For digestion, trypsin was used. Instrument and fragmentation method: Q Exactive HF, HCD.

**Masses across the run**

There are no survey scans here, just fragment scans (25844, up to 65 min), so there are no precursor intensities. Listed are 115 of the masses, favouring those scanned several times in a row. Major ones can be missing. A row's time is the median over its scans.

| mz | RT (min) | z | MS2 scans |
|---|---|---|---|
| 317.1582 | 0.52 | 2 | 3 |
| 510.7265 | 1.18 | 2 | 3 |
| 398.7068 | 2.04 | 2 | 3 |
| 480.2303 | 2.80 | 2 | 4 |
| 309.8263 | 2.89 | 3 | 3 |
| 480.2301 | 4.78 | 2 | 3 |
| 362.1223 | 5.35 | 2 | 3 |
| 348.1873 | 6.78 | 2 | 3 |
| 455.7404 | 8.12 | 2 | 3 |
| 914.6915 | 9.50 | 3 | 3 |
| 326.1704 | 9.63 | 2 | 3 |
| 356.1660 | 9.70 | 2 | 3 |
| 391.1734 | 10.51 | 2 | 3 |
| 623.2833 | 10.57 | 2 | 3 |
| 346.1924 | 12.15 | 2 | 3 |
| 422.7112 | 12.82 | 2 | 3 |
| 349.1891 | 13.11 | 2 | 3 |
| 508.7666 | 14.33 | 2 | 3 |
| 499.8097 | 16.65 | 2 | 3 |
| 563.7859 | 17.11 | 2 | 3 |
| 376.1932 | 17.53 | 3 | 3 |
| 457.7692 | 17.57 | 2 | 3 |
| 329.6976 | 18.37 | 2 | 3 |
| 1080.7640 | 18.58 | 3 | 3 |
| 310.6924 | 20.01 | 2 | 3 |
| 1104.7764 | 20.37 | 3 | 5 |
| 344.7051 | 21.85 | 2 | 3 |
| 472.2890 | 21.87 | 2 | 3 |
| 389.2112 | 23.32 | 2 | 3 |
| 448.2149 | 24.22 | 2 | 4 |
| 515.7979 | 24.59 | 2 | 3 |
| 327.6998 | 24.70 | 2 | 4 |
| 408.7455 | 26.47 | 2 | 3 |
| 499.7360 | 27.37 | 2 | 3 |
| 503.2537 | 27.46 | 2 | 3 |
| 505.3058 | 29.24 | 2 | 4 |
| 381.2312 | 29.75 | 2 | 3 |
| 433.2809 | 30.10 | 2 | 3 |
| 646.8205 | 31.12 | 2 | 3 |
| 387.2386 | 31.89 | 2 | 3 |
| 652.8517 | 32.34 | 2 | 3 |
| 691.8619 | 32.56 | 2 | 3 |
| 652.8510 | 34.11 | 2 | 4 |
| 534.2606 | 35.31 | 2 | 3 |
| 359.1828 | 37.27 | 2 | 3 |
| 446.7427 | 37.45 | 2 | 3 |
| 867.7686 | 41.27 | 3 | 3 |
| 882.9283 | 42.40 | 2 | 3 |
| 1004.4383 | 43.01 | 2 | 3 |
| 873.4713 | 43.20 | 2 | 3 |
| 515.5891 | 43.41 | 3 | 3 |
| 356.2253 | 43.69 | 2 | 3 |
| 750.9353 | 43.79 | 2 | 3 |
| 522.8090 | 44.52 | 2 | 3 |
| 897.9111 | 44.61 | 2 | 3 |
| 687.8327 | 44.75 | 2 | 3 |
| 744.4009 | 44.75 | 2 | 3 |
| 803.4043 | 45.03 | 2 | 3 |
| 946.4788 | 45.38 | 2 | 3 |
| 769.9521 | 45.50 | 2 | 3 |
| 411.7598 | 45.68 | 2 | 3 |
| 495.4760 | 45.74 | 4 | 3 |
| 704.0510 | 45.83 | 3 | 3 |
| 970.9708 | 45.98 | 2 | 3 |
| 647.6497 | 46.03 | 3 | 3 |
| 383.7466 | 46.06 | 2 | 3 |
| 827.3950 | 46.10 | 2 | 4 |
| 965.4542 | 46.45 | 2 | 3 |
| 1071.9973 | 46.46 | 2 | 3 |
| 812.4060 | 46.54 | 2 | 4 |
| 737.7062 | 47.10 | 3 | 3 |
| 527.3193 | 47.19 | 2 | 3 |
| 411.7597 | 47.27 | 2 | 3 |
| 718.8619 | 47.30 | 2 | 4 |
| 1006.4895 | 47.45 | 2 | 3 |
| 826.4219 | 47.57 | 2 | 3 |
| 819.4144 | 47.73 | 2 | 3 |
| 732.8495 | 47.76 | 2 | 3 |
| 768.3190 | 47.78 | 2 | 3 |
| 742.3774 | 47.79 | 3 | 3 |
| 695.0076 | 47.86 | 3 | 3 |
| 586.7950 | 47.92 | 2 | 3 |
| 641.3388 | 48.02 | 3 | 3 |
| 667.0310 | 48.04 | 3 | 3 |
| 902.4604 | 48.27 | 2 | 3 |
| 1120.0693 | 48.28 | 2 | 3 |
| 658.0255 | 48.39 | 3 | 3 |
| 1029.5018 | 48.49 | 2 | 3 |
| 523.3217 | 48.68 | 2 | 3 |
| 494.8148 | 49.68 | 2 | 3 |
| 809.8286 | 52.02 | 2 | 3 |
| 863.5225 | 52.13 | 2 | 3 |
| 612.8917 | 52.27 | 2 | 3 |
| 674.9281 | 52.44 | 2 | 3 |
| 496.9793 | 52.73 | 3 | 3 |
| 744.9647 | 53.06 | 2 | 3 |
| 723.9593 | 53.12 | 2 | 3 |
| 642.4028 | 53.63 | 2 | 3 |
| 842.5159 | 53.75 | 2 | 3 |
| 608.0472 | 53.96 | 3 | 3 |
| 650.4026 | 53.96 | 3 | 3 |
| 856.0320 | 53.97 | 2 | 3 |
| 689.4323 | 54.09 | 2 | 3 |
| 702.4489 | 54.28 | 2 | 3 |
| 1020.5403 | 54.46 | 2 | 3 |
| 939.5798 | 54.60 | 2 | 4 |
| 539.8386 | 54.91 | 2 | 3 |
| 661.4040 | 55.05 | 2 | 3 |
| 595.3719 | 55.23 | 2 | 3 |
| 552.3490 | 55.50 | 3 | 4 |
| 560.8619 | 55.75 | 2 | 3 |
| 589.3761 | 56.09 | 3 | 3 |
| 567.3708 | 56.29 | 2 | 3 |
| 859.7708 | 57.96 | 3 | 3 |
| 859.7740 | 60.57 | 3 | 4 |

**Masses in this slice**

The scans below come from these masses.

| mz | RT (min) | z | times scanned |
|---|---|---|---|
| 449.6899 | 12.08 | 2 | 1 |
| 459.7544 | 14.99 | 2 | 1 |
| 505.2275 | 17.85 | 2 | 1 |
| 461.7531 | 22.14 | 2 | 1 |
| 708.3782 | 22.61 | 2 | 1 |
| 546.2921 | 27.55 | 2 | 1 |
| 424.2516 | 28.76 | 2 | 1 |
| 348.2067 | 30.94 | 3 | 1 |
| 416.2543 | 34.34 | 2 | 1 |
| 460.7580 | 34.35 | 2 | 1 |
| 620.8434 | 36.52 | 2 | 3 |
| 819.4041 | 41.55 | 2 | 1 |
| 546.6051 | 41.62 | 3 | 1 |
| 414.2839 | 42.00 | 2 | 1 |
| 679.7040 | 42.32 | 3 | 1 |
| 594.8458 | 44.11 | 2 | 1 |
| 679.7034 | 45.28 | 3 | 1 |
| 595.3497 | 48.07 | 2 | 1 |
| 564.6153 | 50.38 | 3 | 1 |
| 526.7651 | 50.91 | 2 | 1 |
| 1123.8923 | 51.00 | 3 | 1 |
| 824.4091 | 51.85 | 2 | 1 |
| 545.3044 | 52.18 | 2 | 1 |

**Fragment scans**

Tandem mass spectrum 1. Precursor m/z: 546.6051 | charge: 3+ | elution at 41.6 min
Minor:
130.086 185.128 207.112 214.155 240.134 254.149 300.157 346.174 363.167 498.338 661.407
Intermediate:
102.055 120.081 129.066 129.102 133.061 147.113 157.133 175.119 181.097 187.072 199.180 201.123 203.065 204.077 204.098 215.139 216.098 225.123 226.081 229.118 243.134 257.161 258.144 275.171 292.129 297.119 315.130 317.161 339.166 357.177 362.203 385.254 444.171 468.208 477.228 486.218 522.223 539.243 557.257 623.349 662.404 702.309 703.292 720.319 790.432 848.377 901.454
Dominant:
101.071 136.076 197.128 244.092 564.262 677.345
Annotated peaks:
101.071: immonium Q
102.055: a1
129.102: y1-H2O
130.086: y1-NH3
136.076: immonium Y
147.113: y1
201.123: int LS
203.065: int SD
215.139: a2
216.098: int SQ
225.123: b2-H2O
226.081: int NE-H2O
243.134: b2
244.092: int NE
257.161: y2-H2O
258.144: y2-NH3
275.171: y2
292.129: int YQ
297.119: int NEA-H2O
315.130: int NEA
339.166: b3-H2O
357.177: b3
362.203: y3
363.167: int AYQ
468.208: b4-H2O
477.228: y4
486.218: b4
539.243: b5-H2O
557.257: b5
564.262: y5
677.345: y6
702.309: b6-H2O
703.292: b6-NH3
720.319: b6
790.432: y7
848.377: b7
901.454: y8-NH3
Top hit: EINEAYQILSDSQK [0.99]

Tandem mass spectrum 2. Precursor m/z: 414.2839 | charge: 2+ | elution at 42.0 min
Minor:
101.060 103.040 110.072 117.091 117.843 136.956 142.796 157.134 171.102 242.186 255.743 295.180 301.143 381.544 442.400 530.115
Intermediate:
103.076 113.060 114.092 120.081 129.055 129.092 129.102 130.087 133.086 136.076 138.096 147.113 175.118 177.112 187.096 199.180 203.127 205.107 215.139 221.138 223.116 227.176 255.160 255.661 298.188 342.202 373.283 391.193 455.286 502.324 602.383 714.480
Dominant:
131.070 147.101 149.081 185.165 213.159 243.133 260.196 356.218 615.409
Annotated peaks:
129.102: y1-H2O
130.087: y1-NH3
147.113: y1
185.165: a2
213.159: b2
242.186: y2-H2O
260.196: y2
342.202: int VIE
356.218: int IEI
373.283: y3
455.286: b4
502.324: y4
615.409: y5
714.480: y6
Top hit: IVIEILK [0.98]

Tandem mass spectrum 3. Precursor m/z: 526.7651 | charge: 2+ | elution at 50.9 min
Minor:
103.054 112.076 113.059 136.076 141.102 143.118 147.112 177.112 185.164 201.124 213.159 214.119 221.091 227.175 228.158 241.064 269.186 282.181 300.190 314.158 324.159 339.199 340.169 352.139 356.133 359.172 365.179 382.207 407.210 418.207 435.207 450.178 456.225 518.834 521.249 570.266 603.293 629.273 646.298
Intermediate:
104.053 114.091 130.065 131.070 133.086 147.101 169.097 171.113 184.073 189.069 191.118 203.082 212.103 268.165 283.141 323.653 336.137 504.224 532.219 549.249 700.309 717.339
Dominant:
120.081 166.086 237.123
Annotated peaks:
104.053: immonium M
120.081: immonium F
141.102: int PA-CO
143.118: int AV-CO
166.086: y1
169.097: int PA
171.113: int AV
189.069: b2
212.103: int NP
214.119: int VN
237.123: y2
268.165: int PAV
283.141: int NPA
336.137: b3
382.207: int VNPA
407.210: a4
418.207: int GFVN
435.207: b4
532.219: b5-NH3
549.249: b5
629.273: b6-NH3
646.298: b6
700.309: b7-NH3
717.339: b7
Top hit: MGFVNPAVAF [0.99]

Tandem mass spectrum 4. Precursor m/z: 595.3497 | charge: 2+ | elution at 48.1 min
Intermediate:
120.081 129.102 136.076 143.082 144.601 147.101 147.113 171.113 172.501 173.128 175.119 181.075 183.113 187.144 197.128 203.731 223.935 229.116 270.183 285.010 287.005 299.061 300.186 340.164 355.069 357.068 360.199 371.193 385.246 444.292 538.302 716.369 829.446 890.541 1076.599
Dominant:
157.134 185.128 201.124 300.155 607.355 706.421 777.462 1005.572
Annotated peaks:
136.076: immonium Y
157.134: a2
171.113: int AV
175.119: y1
185.128: b2
201.124: int DL-CO
229.116: int DL
270.183: int GVL
300.155: b3
371.193: int ADLA
444.292: y4
607.355: y5
706.421: y6
777.462: y7
890.541: y8
1005.572: y9
1076.599: y10
Top hit: LADLAVYGVLR [0.99]

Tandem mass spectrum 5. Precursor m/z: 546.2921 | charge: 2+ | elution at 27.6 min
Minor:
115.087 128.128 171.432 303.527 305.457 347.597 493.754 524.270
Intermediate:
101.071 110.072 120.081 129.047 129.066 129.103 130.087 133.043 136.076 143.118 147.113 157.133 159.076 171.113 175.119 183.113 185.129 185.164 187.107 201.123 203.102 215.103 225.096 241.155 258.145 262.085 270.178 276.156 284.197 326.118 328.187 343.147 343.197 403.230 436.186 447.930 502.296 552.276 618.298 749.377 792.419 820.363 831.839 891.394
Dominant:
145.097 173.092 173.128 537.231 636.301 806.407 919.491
Annotated peaks:
129.103: y1-H2O
130.087: y1-NH3
133.043: immonium C(cam)
143.118: int IG-CO
145.097: a2
147.113: y1
157.133: int AI-CO
171.113: int IG
173.092: b2
173.128: int VT-CO
183.113: int VT-H2O
185.129: int AI
201.123: int VT
258.145: y2-H2O
262.085: int TC[+57.0215]
276.156: y2
284.197: int IGL
343.197: b4
436.186: y3
537.231: y4
636.301: y5
806.407: y7
919.491: y8
Top hit: TAIGLVTC[+57.0215]EK [0.99]

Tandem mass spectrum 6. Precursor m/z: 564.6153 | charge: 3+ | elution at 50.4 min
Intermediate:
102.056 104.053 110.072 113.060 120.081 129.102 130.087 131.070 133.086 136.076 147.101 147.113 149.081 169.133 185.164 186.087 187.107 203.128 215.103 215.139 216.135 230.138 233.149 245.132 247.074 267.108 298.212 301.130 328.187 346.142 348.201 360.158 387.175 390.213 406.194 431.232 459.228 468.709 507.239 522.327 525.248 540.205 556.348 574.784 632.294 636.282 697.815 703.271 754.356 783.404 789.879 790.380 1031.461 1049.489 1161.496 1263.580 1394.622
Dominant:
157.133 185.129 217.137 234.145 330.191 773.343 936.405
Annotated peaks:
102.056: immonium E
104.053: immonium M
110.072: immonium H
129.102: y1-H2O
130.087: y1-NH3
136.076: immonium Y
147.113: y1
157.133: a2
185.129: b2
187.107: int DV-CO
215.103: int DV
216.135: y2-H2O
217.137: int IM-CO
234.145: y2
245.132: int IM
247.074: int MD
267.108: int HE
298.212: b3
301.130: int YH
328.187: int DVL
346.142: int MDV
360.158: int IMD
387.175: y7++
406.194: y4
459.228: int IMDV
468.709: y8++
507.239: y5
525.248: y9++
574.784: y10++
632.294: y11++
636.282: y6
697.815: y12++
754.356: y13++
773.343: y7
789.879: y14++
790.380: y14++ iso1
936.405: y8
1049.489: y9
1263.580: y11
1394.622: y12
Top hit: LAIMDVLYHETGDSK [0.99]

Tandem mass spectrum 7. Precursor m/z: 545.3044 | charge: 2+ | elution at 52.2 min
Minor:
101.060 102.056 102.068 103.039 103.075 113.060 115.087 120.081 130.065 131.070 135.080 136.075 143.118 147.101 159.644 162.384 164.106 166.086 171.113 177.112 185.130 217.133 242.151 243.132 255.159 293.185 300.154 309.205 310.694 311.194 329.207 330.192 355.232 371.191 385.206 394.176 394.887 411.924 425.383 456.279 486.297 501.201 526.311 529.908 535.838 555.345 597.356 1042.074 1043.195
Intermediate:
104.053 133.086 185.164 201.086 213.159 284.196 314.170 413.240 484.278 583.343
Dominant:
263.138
Annotated peaks:
102.056: immonium E
104.053: immonium M
120.081: immonium F
143.118: int AV-CO
166.086: y1
171.113: int AV
185.130: int LA
185.164: a2
201.086: int AE
213.159: b2
242.151: int AVA
243.132: int EL
263.138: y2
284.196: b3
300.154: int VAE
314.170: int AEL
355.232: int LAVA
371.191: int AVAE
394.176: y3
413.240: int VAEL
555.345: a6
583.343: b6
Top hit: VLAVAELMPF [0.99]

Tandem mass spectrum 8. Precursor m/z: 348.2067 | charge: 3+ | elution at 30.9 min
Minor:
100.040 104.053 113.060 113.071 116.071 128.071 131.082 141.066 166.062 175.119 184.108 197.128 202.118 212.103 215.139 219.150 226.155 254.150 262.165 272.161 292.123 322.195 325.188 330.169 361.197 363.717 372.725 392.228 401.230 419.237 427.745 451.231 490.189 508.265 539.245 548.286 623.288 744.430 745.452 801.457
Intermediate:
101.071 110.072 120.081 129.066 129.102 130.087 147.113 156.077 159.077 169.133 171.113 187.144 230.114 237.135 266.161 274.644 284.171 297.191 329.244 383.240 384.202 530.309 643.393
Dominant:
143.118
Annotated peaks:
101.071: int AG-CO
110.072: immonium H
120.081: immonium F
129.066: int AG
129.102: y1-H2O
130.087: y1-NH3
131.082: int GT-CO
141.066: int GT-H2O
143.118: a2
147.113: y1
159.077: int GT
171.113: b2
187.144: int TI-CO
197.128: int TI-H2O
212.103: int AGT-H2O
215.139: int TI
230.114: int AGT
237.135: int VH
254.150: int GTI-H2O
266.161: y2-H2O
272.161: int GTI
284.171: y2
322.195: y5++
363.717: y6-H2O++
372.725: y6++
383.240: y3
384.202: int FVH
392.228: y7-H2O++
401.230: y7++
427.745: y8-H2O++
530.309: y4
643.393: y5
744.430: y6
801.457: y7
Top hit: GIAGTIFVHK [0.99]

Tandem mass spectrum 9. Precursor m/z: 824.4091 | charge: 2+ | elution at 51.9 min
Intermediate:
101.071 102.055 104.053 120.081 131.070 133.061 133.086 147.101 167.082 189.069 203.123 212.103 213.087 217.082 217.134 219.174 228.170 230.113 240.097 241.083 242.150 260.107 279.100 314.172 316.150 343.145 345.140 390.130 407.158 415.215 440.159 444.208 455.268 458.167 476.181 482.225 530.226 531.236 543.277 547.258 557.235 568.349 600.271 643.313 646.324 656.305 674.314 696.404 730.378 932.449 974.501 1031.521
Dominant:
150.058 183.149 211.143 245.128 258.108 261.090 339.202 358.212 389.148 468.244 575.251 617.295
Annotated peaks:
101.071: immonium Q
102.055: immonium E
104.053: immonium M
120.081: immonium F
150.058: y1
183.149: int LP-CO
189.069: b2
211.143: int LP
212.103: int GAT-H2O
217.082: int TD
217.134: int PF-CO
230.113: int GAT
240.097: int QE-H2O
242.150: int IQ
245.128: int PF
258.108: int QE
260.107: b3
261.090: y2-H2O
279.100: y2
314.172: int DVV
316.150: int TDV
339.202: int PIQ
343.145: b4-H2O
345.140: int GATD
358.212: int PFL
389.148: y3-H2O
390.130: y3-NH3
407.158: y3
415.215: int TDVV
458.167: b5-H2O
468.244: int PIQE
476.181: b5
557.235: b6-H2O
568.349: int PFLPI
575.251: b6
600.271: y5-NH3
617.295: y5
646.324: a7
656.305: b7-H2O
674.314: b7
696.404: int PFLPIQ
730.378: y6
974.501: y8
1031.521: b10
Top hit: MGATDVVPFLPIQEM [0.99]

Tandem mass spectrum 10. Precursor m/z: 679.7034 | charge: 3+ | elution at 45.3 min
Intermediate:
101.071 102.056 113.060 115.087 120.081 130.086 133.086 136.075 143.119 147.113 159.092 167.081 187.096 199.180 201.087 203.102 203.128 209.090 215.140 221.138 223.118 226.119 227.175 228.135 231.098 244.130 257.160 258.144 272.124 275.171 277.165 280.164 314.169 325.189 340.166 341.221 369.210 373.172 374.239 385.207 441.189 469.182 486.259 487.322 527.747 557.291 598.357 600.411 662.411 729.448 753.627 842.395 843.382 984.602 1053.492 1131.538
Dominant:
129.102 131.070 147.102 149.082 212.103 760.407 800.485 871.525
Annotated peaks: no assignments
Top hit: unidentified

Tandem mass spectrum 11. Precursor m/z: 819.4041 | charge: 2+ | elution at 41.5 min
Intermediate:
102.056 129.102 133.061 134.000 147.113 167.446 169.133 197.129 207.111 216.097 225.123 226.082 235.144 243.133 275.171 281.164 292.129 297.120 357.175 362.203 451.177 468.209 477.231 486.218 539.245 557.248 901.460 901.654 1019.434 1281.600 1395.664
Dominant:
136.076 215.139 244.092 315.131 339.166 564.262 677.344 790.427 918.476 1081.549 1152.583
The same neutral mass as scan 1, at another charge and at about the same time. Shared peaks include scan 1's b5, y1, y2, y3, y4, y5, y6 and y7.
Annotated peaks:
102.056: a1
129.102: y1-H2O
136.076: immonium Y
147.113: y1
215.139: a2
216.097: int SQ
225.123: b2-H2O
226.082: int NE-H2O
243.133: b2
244.092: int NE
275.171: y2
292.129: int YQ
297.120: int NEA-H2O
315.131: int NEA
339.166: b3-H2O
357.175: b3
362.203: y3
468.209: b4-H2O
477.231: y4
486.218: b4
539.245: b5-H2O
557.248: b5
564.262: y5
677.344: y6
790.427: y7
901.460: y8-NH3
918.476: y8
1081.549: y9
1152.583: y10
1395.664: y12
Top hit: EINEAYQILSDSQK [0.99]

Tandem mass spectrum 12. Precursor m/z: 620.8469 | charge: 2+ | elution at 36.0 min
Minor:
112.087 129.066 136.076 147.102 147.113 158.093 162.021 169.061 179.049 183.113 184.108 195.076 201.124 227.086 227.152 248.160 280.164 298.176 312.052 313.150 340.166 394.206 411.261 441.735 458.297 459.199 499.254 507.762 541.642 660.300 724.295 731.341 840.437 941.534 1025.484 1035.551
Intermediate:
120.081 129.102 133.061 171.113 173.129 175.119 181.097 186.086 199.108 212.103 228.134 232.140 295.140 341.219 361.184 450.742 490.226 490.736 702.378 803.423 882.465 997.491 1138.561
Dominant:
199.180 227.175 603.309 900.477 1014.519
Annotated peaks:
112.087: immonium R-NH3
158.093: y1-NH3
171.113: int PT-CO
173.129: int TV-CO
175.119: y1
181.097: int PT-H2O
183.113: int TV-H2O
184.108: int NP-CO
199.108: int PT
199.180: a2
201.124: int TV
212.103: int NP
227.175: b2
228.134: int IN
232.140: y2
280.164: int PTV-H2O
295.140: int NPT-H2O
298.176: int PTV
313.150: int NPT
341.219: b3
361.184: y3
411.261: int PTVL
441.735: y8-H2O++
450.742: y8++
490.226: y4
499.254: y9-NH3++
507.762: y9++
603.309: y5
702.378: y6
803.423: y7
882.465: y8-H2O
900.477: y8
997.491: y9-NH3
1014.519: y9
Top hit: IINPTVLEEGR [0.99]

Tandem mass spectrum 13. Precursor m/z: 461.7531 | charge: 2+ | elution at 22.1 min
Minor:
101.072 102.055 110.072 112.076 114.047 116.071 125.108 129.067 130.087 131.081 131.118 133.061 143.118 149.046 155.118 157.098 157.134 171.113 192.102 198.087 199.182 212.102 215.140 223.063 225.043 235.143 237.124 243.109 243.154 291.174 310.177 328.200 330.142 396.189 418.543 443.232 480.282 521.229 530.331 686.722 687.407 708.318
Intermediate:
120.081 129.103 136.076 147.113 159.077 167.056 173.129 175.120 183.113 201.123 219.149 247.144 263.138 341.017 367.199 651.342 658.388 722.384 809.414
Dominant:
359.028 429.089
Annotated peaks:
129.103: y1-H2O
130.087: y1-NH3
136.076: immonium Y
147.113: y1
173.129: a2
183.113: b2-H2O
201.123: b2
243.109: int AGN
310.177: y2
330.142: int SAGN
367.199: y3
480.282: y4
651.342: y6
722.384: y7
809.414: y8
Top hit: LSAGNIGYK [0.99]

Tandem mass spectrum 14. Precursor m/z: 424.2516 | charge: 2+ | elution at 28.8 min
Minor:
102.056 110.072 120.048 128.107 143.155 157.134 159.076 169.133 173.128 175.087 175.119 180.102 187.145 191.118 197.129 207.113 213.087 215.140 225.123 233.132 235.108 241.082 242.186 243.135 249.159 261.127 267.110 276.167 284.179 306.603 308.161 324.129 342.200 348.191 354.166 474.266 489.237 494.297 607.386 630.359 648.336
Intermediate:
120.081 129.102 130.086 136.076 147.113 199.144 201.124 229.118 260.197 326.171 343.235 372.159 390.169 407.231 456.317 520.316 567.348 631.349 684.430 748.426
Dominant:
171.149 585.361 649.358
Annotated peaks:
102.056: immonium E
129.102: y1-H2O
130.086: y1-NH3
147.113: y1
171.149: a2
199.144: b2
201.124: int VE-CO
215.140: int EL-CO
225.123: int EL-H2O
229.118: int VE
233.132: int LM[+15.9949]-CO
242.186: y2-H2O
243.135: int EL
260.197: y2
261.127: int LM[+15.9949]
342.200: int VEL
343.235: y3-CH4SO
372.159: int ELM[+15.9949]-H2O
390.169: int ELM[+15.9949]
407.231: y3
456.317: y4-CH4SO
489.237: int VELM[+15.9949]
520.316: y4
585.361: y5-CH4SO
631.349: y5-H2O
649.358: y5
684.430: y6-CH4SO
748.426: y6
Top hit: VVELM[+15.9949]IK [0.99]

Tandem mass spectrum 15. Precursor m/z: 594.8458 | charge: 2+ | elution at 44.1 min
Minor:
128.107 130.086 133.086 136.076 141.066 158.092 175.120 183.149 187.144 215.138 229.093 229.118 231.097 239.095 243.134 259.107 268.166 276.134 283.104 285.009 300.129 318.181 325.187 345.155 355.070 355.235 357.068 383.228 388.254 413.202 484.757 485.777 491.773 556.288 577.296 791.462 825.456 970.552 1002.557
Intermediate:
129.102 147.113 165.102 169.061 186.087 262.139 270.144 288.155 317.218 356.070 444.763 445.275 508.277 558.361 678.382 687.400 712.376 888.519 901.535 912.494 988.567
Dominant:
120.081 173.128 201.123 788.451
Annotated peaks:
129.102: y1-H2O
130.086: y1-NH3
147.113: y1
173.128: a2
186.087: int GAG
187.144: int IT-CO
201.123: b2
215.138: int IT
231.097: int TE
243.134: int EI
270.144: b3-H2O
288.155: b3
317.218: y3
383.228: b4-H2O
388.254: y4
445.275: y5
485.777: y10-H2O++
558.361: y6
687.400: y7
788.451: y8
901.535: y9
970.552: y10-H2O
988.567: y10
Top hit: SLSITEIGAGLK [0.99]

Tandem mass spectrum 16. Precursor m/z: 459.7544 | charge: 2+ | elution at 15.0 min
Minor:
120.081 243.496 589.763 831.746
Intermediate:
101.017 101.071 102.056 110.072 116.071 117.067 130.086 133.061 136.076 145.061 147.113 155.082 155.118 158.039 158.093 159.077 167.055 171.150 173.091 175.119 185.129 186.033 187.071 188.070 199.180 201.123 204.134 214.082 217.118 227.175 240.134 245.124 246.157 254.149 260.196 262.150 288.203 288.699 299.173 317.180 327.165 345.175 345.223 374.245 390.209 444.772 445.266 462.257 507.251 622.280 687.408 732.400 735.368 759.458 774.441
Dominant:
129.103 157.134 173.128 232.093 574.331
Annotated peaks:
101.071: immonium Q
117.067: a2
145.061: b2
158.093: y1-NH3
175.119: y1
214.082: b3-H2O
232.093: b3
245.124: y2-NH3
262.150: y2
317.180: a4
327.165: b4-H2O
345.175: b4
390.209: y3
574.331: y5
687.408: y6
774.441: y7
Top hit: SGSIIAQSR [0.99]

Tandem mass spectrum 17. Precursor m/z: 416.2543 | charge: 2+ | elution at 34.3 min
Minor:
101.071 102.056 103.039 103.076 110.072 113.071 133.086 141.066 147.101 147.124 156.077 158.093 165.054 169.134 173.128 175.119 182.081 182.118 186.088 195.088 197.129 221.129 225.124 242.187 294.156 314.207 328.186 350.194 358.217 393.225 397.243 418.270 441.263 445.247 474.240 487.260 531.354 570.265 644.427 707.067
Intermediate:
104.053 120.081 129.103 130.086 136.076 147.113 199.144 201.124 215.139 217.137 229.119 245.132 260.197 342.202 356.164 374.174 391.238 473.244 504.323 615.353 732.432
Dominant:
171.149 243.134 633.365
Relative to scan 14, the neutral mass is about 15.99 Da lighter. Shared peaks include scan 14's b2, y1 and y2. Shifted by that mass: scan 14's y3 to 391.238, y4 to 504.323, y5 to 633.365, y6 to 732.432.
Annotated peaks:
102.056: immonium E
104.053: immonium M
129.103: y1-H2O
130.086: y1-NH3
147.113: y1
171.149: a2
199.144: b2
201.124: int VE-CO
215.139: int EL-CO
217.137: int LM-CO
225.124: int EL-H2O
229.119: int VE
242.187: y2-H2O
243.134: int EL
245.132: int LM
260.197: y2
328.186: b3
342.202: int VEL
356.164: int ELM-H2O
358.217: int LMI
374.174: int ELM
391.238: y3
473.244: int VELM
487.260: int ELMI
504.323: y4
615.353: y5-H2O
633.365: y5
732.432: y6
Top hit: VVELMIK [0.99]

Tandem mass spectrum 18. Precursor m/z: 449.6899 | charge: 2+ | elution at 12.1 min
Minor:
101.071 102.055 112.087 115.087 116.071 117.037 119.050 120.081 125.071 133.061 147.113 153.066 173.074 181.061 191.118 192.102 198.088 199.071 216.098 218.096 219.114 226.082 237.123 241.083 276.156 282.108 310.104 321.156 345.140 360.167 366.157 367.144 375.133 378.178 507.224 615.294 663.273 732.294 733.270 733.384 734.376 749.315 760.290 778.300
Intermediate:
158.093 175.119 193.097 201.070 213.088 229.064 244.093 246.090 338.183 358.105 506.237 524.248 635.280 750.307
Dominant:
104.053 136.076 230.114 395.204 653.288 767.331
Annotated peaks:
102.055: immonium E
104.053: immonium M
112.087: immonium R-NH3
136.076: immonium Y
158.093: y1-NH3
175.119: y1
216.098: int NE-CO
218.096: a2
226.082: int NE-H2O
229.064: b2-NH3
244.093: int NE
246.090: b2
321.156: y2-NH3
338.183: y2
358.105: b3-NH3
375.133: b3
378.178: y3-NH3
395.204: y3
506.237: y4-H2O
507.224: y4-NH3
524.248: y4
635.280: y5-H2O
653.288: y5
749.315: y6-H2O
750.307: y6-NH3
767.331: y6
Top hit: MNEEGYR [0.99]

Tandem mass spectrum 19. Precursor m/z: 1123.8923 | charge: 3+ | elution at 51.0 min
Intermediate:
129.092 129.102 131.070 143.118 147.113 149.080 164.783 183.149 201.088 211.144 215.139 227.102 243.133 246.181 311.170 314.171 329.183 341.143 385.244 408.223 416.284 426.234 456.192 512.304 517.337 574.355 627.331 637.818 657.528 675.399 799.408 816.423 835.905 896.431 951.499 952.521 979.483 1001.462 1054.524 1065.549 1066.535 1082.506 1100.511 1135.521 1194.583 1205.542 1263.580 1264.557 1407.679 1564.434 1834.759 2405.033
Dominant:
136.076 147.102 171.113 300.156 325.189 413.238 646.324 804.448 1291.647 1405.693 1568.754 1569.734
Annotated peaks:
129.102: y1-H2O
136.076: immonium Y
143.118: a2
147.113: y1
171.113: b2
183.149: int PL-CO
201.088: int AE
211.144: int PL
215.139: int TL
227.102: int PE
243.133: int EL
246.181: y2
300.156: b3
311.170: int LNT-H2O
314.171: int AEL
329.183: int LNT
341.143: int NPE
385.244: a4
413.238: b4
416.284: y4
426.234: int PLNT
512.304: b5
517.337: y5
574.355: y6
627.331: b6
637.818: y12-NH3++
646.324: y12++
675.399: y7
804.448: y8
896.431: b9-H2O
951.499: y9
1065.549: y10
1082.506: b10-H2O
1100.511: b10
1194.583: y11
1263.580: b11
1291.647: y12
1405.693: y13
1568.754: y14
1569.734: b14-H2O
Top hit: VAELVDEGTWYPLNTLYNPENFETGTGIVK [0.99]

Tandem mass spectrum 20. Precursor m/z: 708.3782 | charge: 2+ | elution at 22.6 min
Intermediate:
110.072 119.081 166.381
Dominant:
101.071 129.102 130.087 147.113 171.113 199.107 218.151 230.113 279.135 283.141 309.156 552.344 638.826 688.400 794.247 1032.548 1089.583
Annotated peaks:
101.071: immonium Q
129.102: y1-H2O
130.087: y1-NH3
147.113: y1
171.113: a2
199.107: b2
218.151: y2
230.113: int TQ
309.156: b3-H2O
688.400: y6
1032.548: y10
1089.583: y11
Top hit: PTQGGSSITQQLAK [0.90]

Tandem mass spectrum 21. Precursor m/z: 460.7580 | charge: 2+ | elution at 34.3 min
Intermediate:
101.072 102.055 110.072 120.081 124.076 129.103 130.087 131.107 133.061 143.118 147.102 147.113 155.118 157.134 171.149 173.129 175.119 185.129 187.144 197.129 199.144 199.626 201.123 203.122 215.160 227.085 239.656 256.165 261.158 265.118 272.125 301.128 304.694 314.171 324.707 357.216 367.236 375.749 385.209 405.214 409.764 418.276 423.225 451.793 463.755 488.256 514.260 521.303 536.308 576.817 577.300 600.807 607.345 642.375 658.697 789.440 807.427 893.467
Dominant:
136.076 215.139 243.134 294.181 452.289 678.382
Annotated peaks:
102.055: immonium E
120.081: immonium F
129.103: y1-H2O
130.087: y1-NH3
147.113: y1
215.139: a2
243.134: b2
256.165: int AAL
272.125: int EAA
294.181: y2
314.171: b3
357.216: a4
385.209: b4
405.214: y3-H2O
423.225: y3
536.308: y4
607.345: y5
678.382: y6
807.427: y7
Top hit: LEAALEFK [0.99]

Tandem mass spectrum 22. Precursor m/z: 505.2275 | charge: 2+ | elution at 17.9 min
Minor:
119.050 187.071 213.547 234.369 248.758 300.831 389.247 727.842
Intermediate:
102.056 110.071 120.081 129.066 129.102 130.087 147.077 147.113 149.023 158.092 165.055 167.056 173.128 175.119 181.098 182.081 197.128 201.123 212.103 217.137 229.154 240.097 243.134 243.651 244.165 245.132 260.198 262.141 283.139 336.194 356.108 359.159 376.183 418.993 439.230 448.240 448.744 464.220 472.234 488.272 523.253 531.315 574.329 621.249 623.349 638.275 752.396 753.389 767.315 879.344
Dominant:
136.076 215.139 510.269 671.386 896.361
Annotated peaks:
102.056: immonium E
120.081: immonium F
129.102: y1-H2O
130.087: y1-NH3
147.113: y1
215.139: a2
243.134: b2
262.141: y2
359.159: y3-NH3
376.183: y3
523.253: y4
621.249: y5-NH3
638.275: y5
767.315: y6
879.344: y7-NH3
896.361: y7
Top hit: IEEDFNDK [0.99]

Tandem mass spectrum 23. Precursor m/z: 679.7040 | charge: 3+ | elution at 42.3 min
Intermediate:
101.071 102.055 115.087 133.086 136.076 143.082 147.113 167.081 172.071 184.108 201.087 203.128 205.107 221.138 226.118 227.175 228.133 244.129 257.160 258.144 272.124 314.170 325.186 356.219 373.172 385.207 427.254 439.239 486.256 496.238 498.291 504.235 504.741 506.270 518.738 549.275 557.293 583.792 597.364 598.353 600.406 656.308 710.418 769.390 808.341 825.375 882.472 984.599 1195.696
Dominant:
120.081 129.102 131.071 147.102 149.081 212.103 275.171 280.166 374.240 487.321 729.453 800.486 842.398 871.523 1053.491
Annotated peaks: no assignments
Top hit: no reliable match

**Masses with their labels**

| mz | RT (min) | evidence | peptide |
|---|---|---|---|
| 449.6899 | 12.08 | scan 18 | MNEEGYR |
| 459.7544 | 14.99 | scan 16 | SGSIIAQSR |
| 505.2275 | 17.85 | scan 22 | IEEDFNDK |
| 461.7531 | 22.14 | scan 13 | LSAGNIGYK |
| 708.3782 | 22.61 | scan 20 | PTQGGSSITQQLAK |
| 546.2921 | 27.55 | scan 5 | TAIGLVTC[+57.0215]EK |
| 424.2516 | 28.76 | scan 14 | VVELM[+15.9949]IK |
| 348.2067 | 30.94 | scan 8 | GIAGTIFVHK |
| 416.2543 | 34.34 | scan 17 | VVELMIK |
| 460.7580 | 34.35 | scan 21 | LEAALEFK |
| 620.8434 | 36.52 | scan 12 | IINPTVLEEGR |
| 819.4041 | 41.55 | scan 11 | EINEAYQILSDSQK |
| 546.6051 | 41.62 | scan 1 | EINEAYQILSDSQK |
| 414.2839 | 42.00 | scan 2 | IVIEILK |
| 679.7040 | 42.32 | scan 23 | unassigned |
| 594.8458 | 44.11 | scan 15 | SLSITEIGAGLK |
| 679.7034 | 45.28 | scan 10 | unassigned |
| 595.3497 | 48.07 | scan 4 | LADLAVYGVLR |
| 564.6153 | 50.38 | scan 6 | LAIMDVLYHETGDSK |
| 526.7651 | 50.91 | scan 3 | MGFVNPAVAF |
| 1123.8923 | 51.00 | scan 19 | VAELVDEGTWYPLNTLYNPENFETGTGIVK |
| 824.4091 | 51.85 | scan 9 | MGATDVVPFLPIQEM |
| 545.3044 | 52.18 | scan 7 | VLAVAELMPF |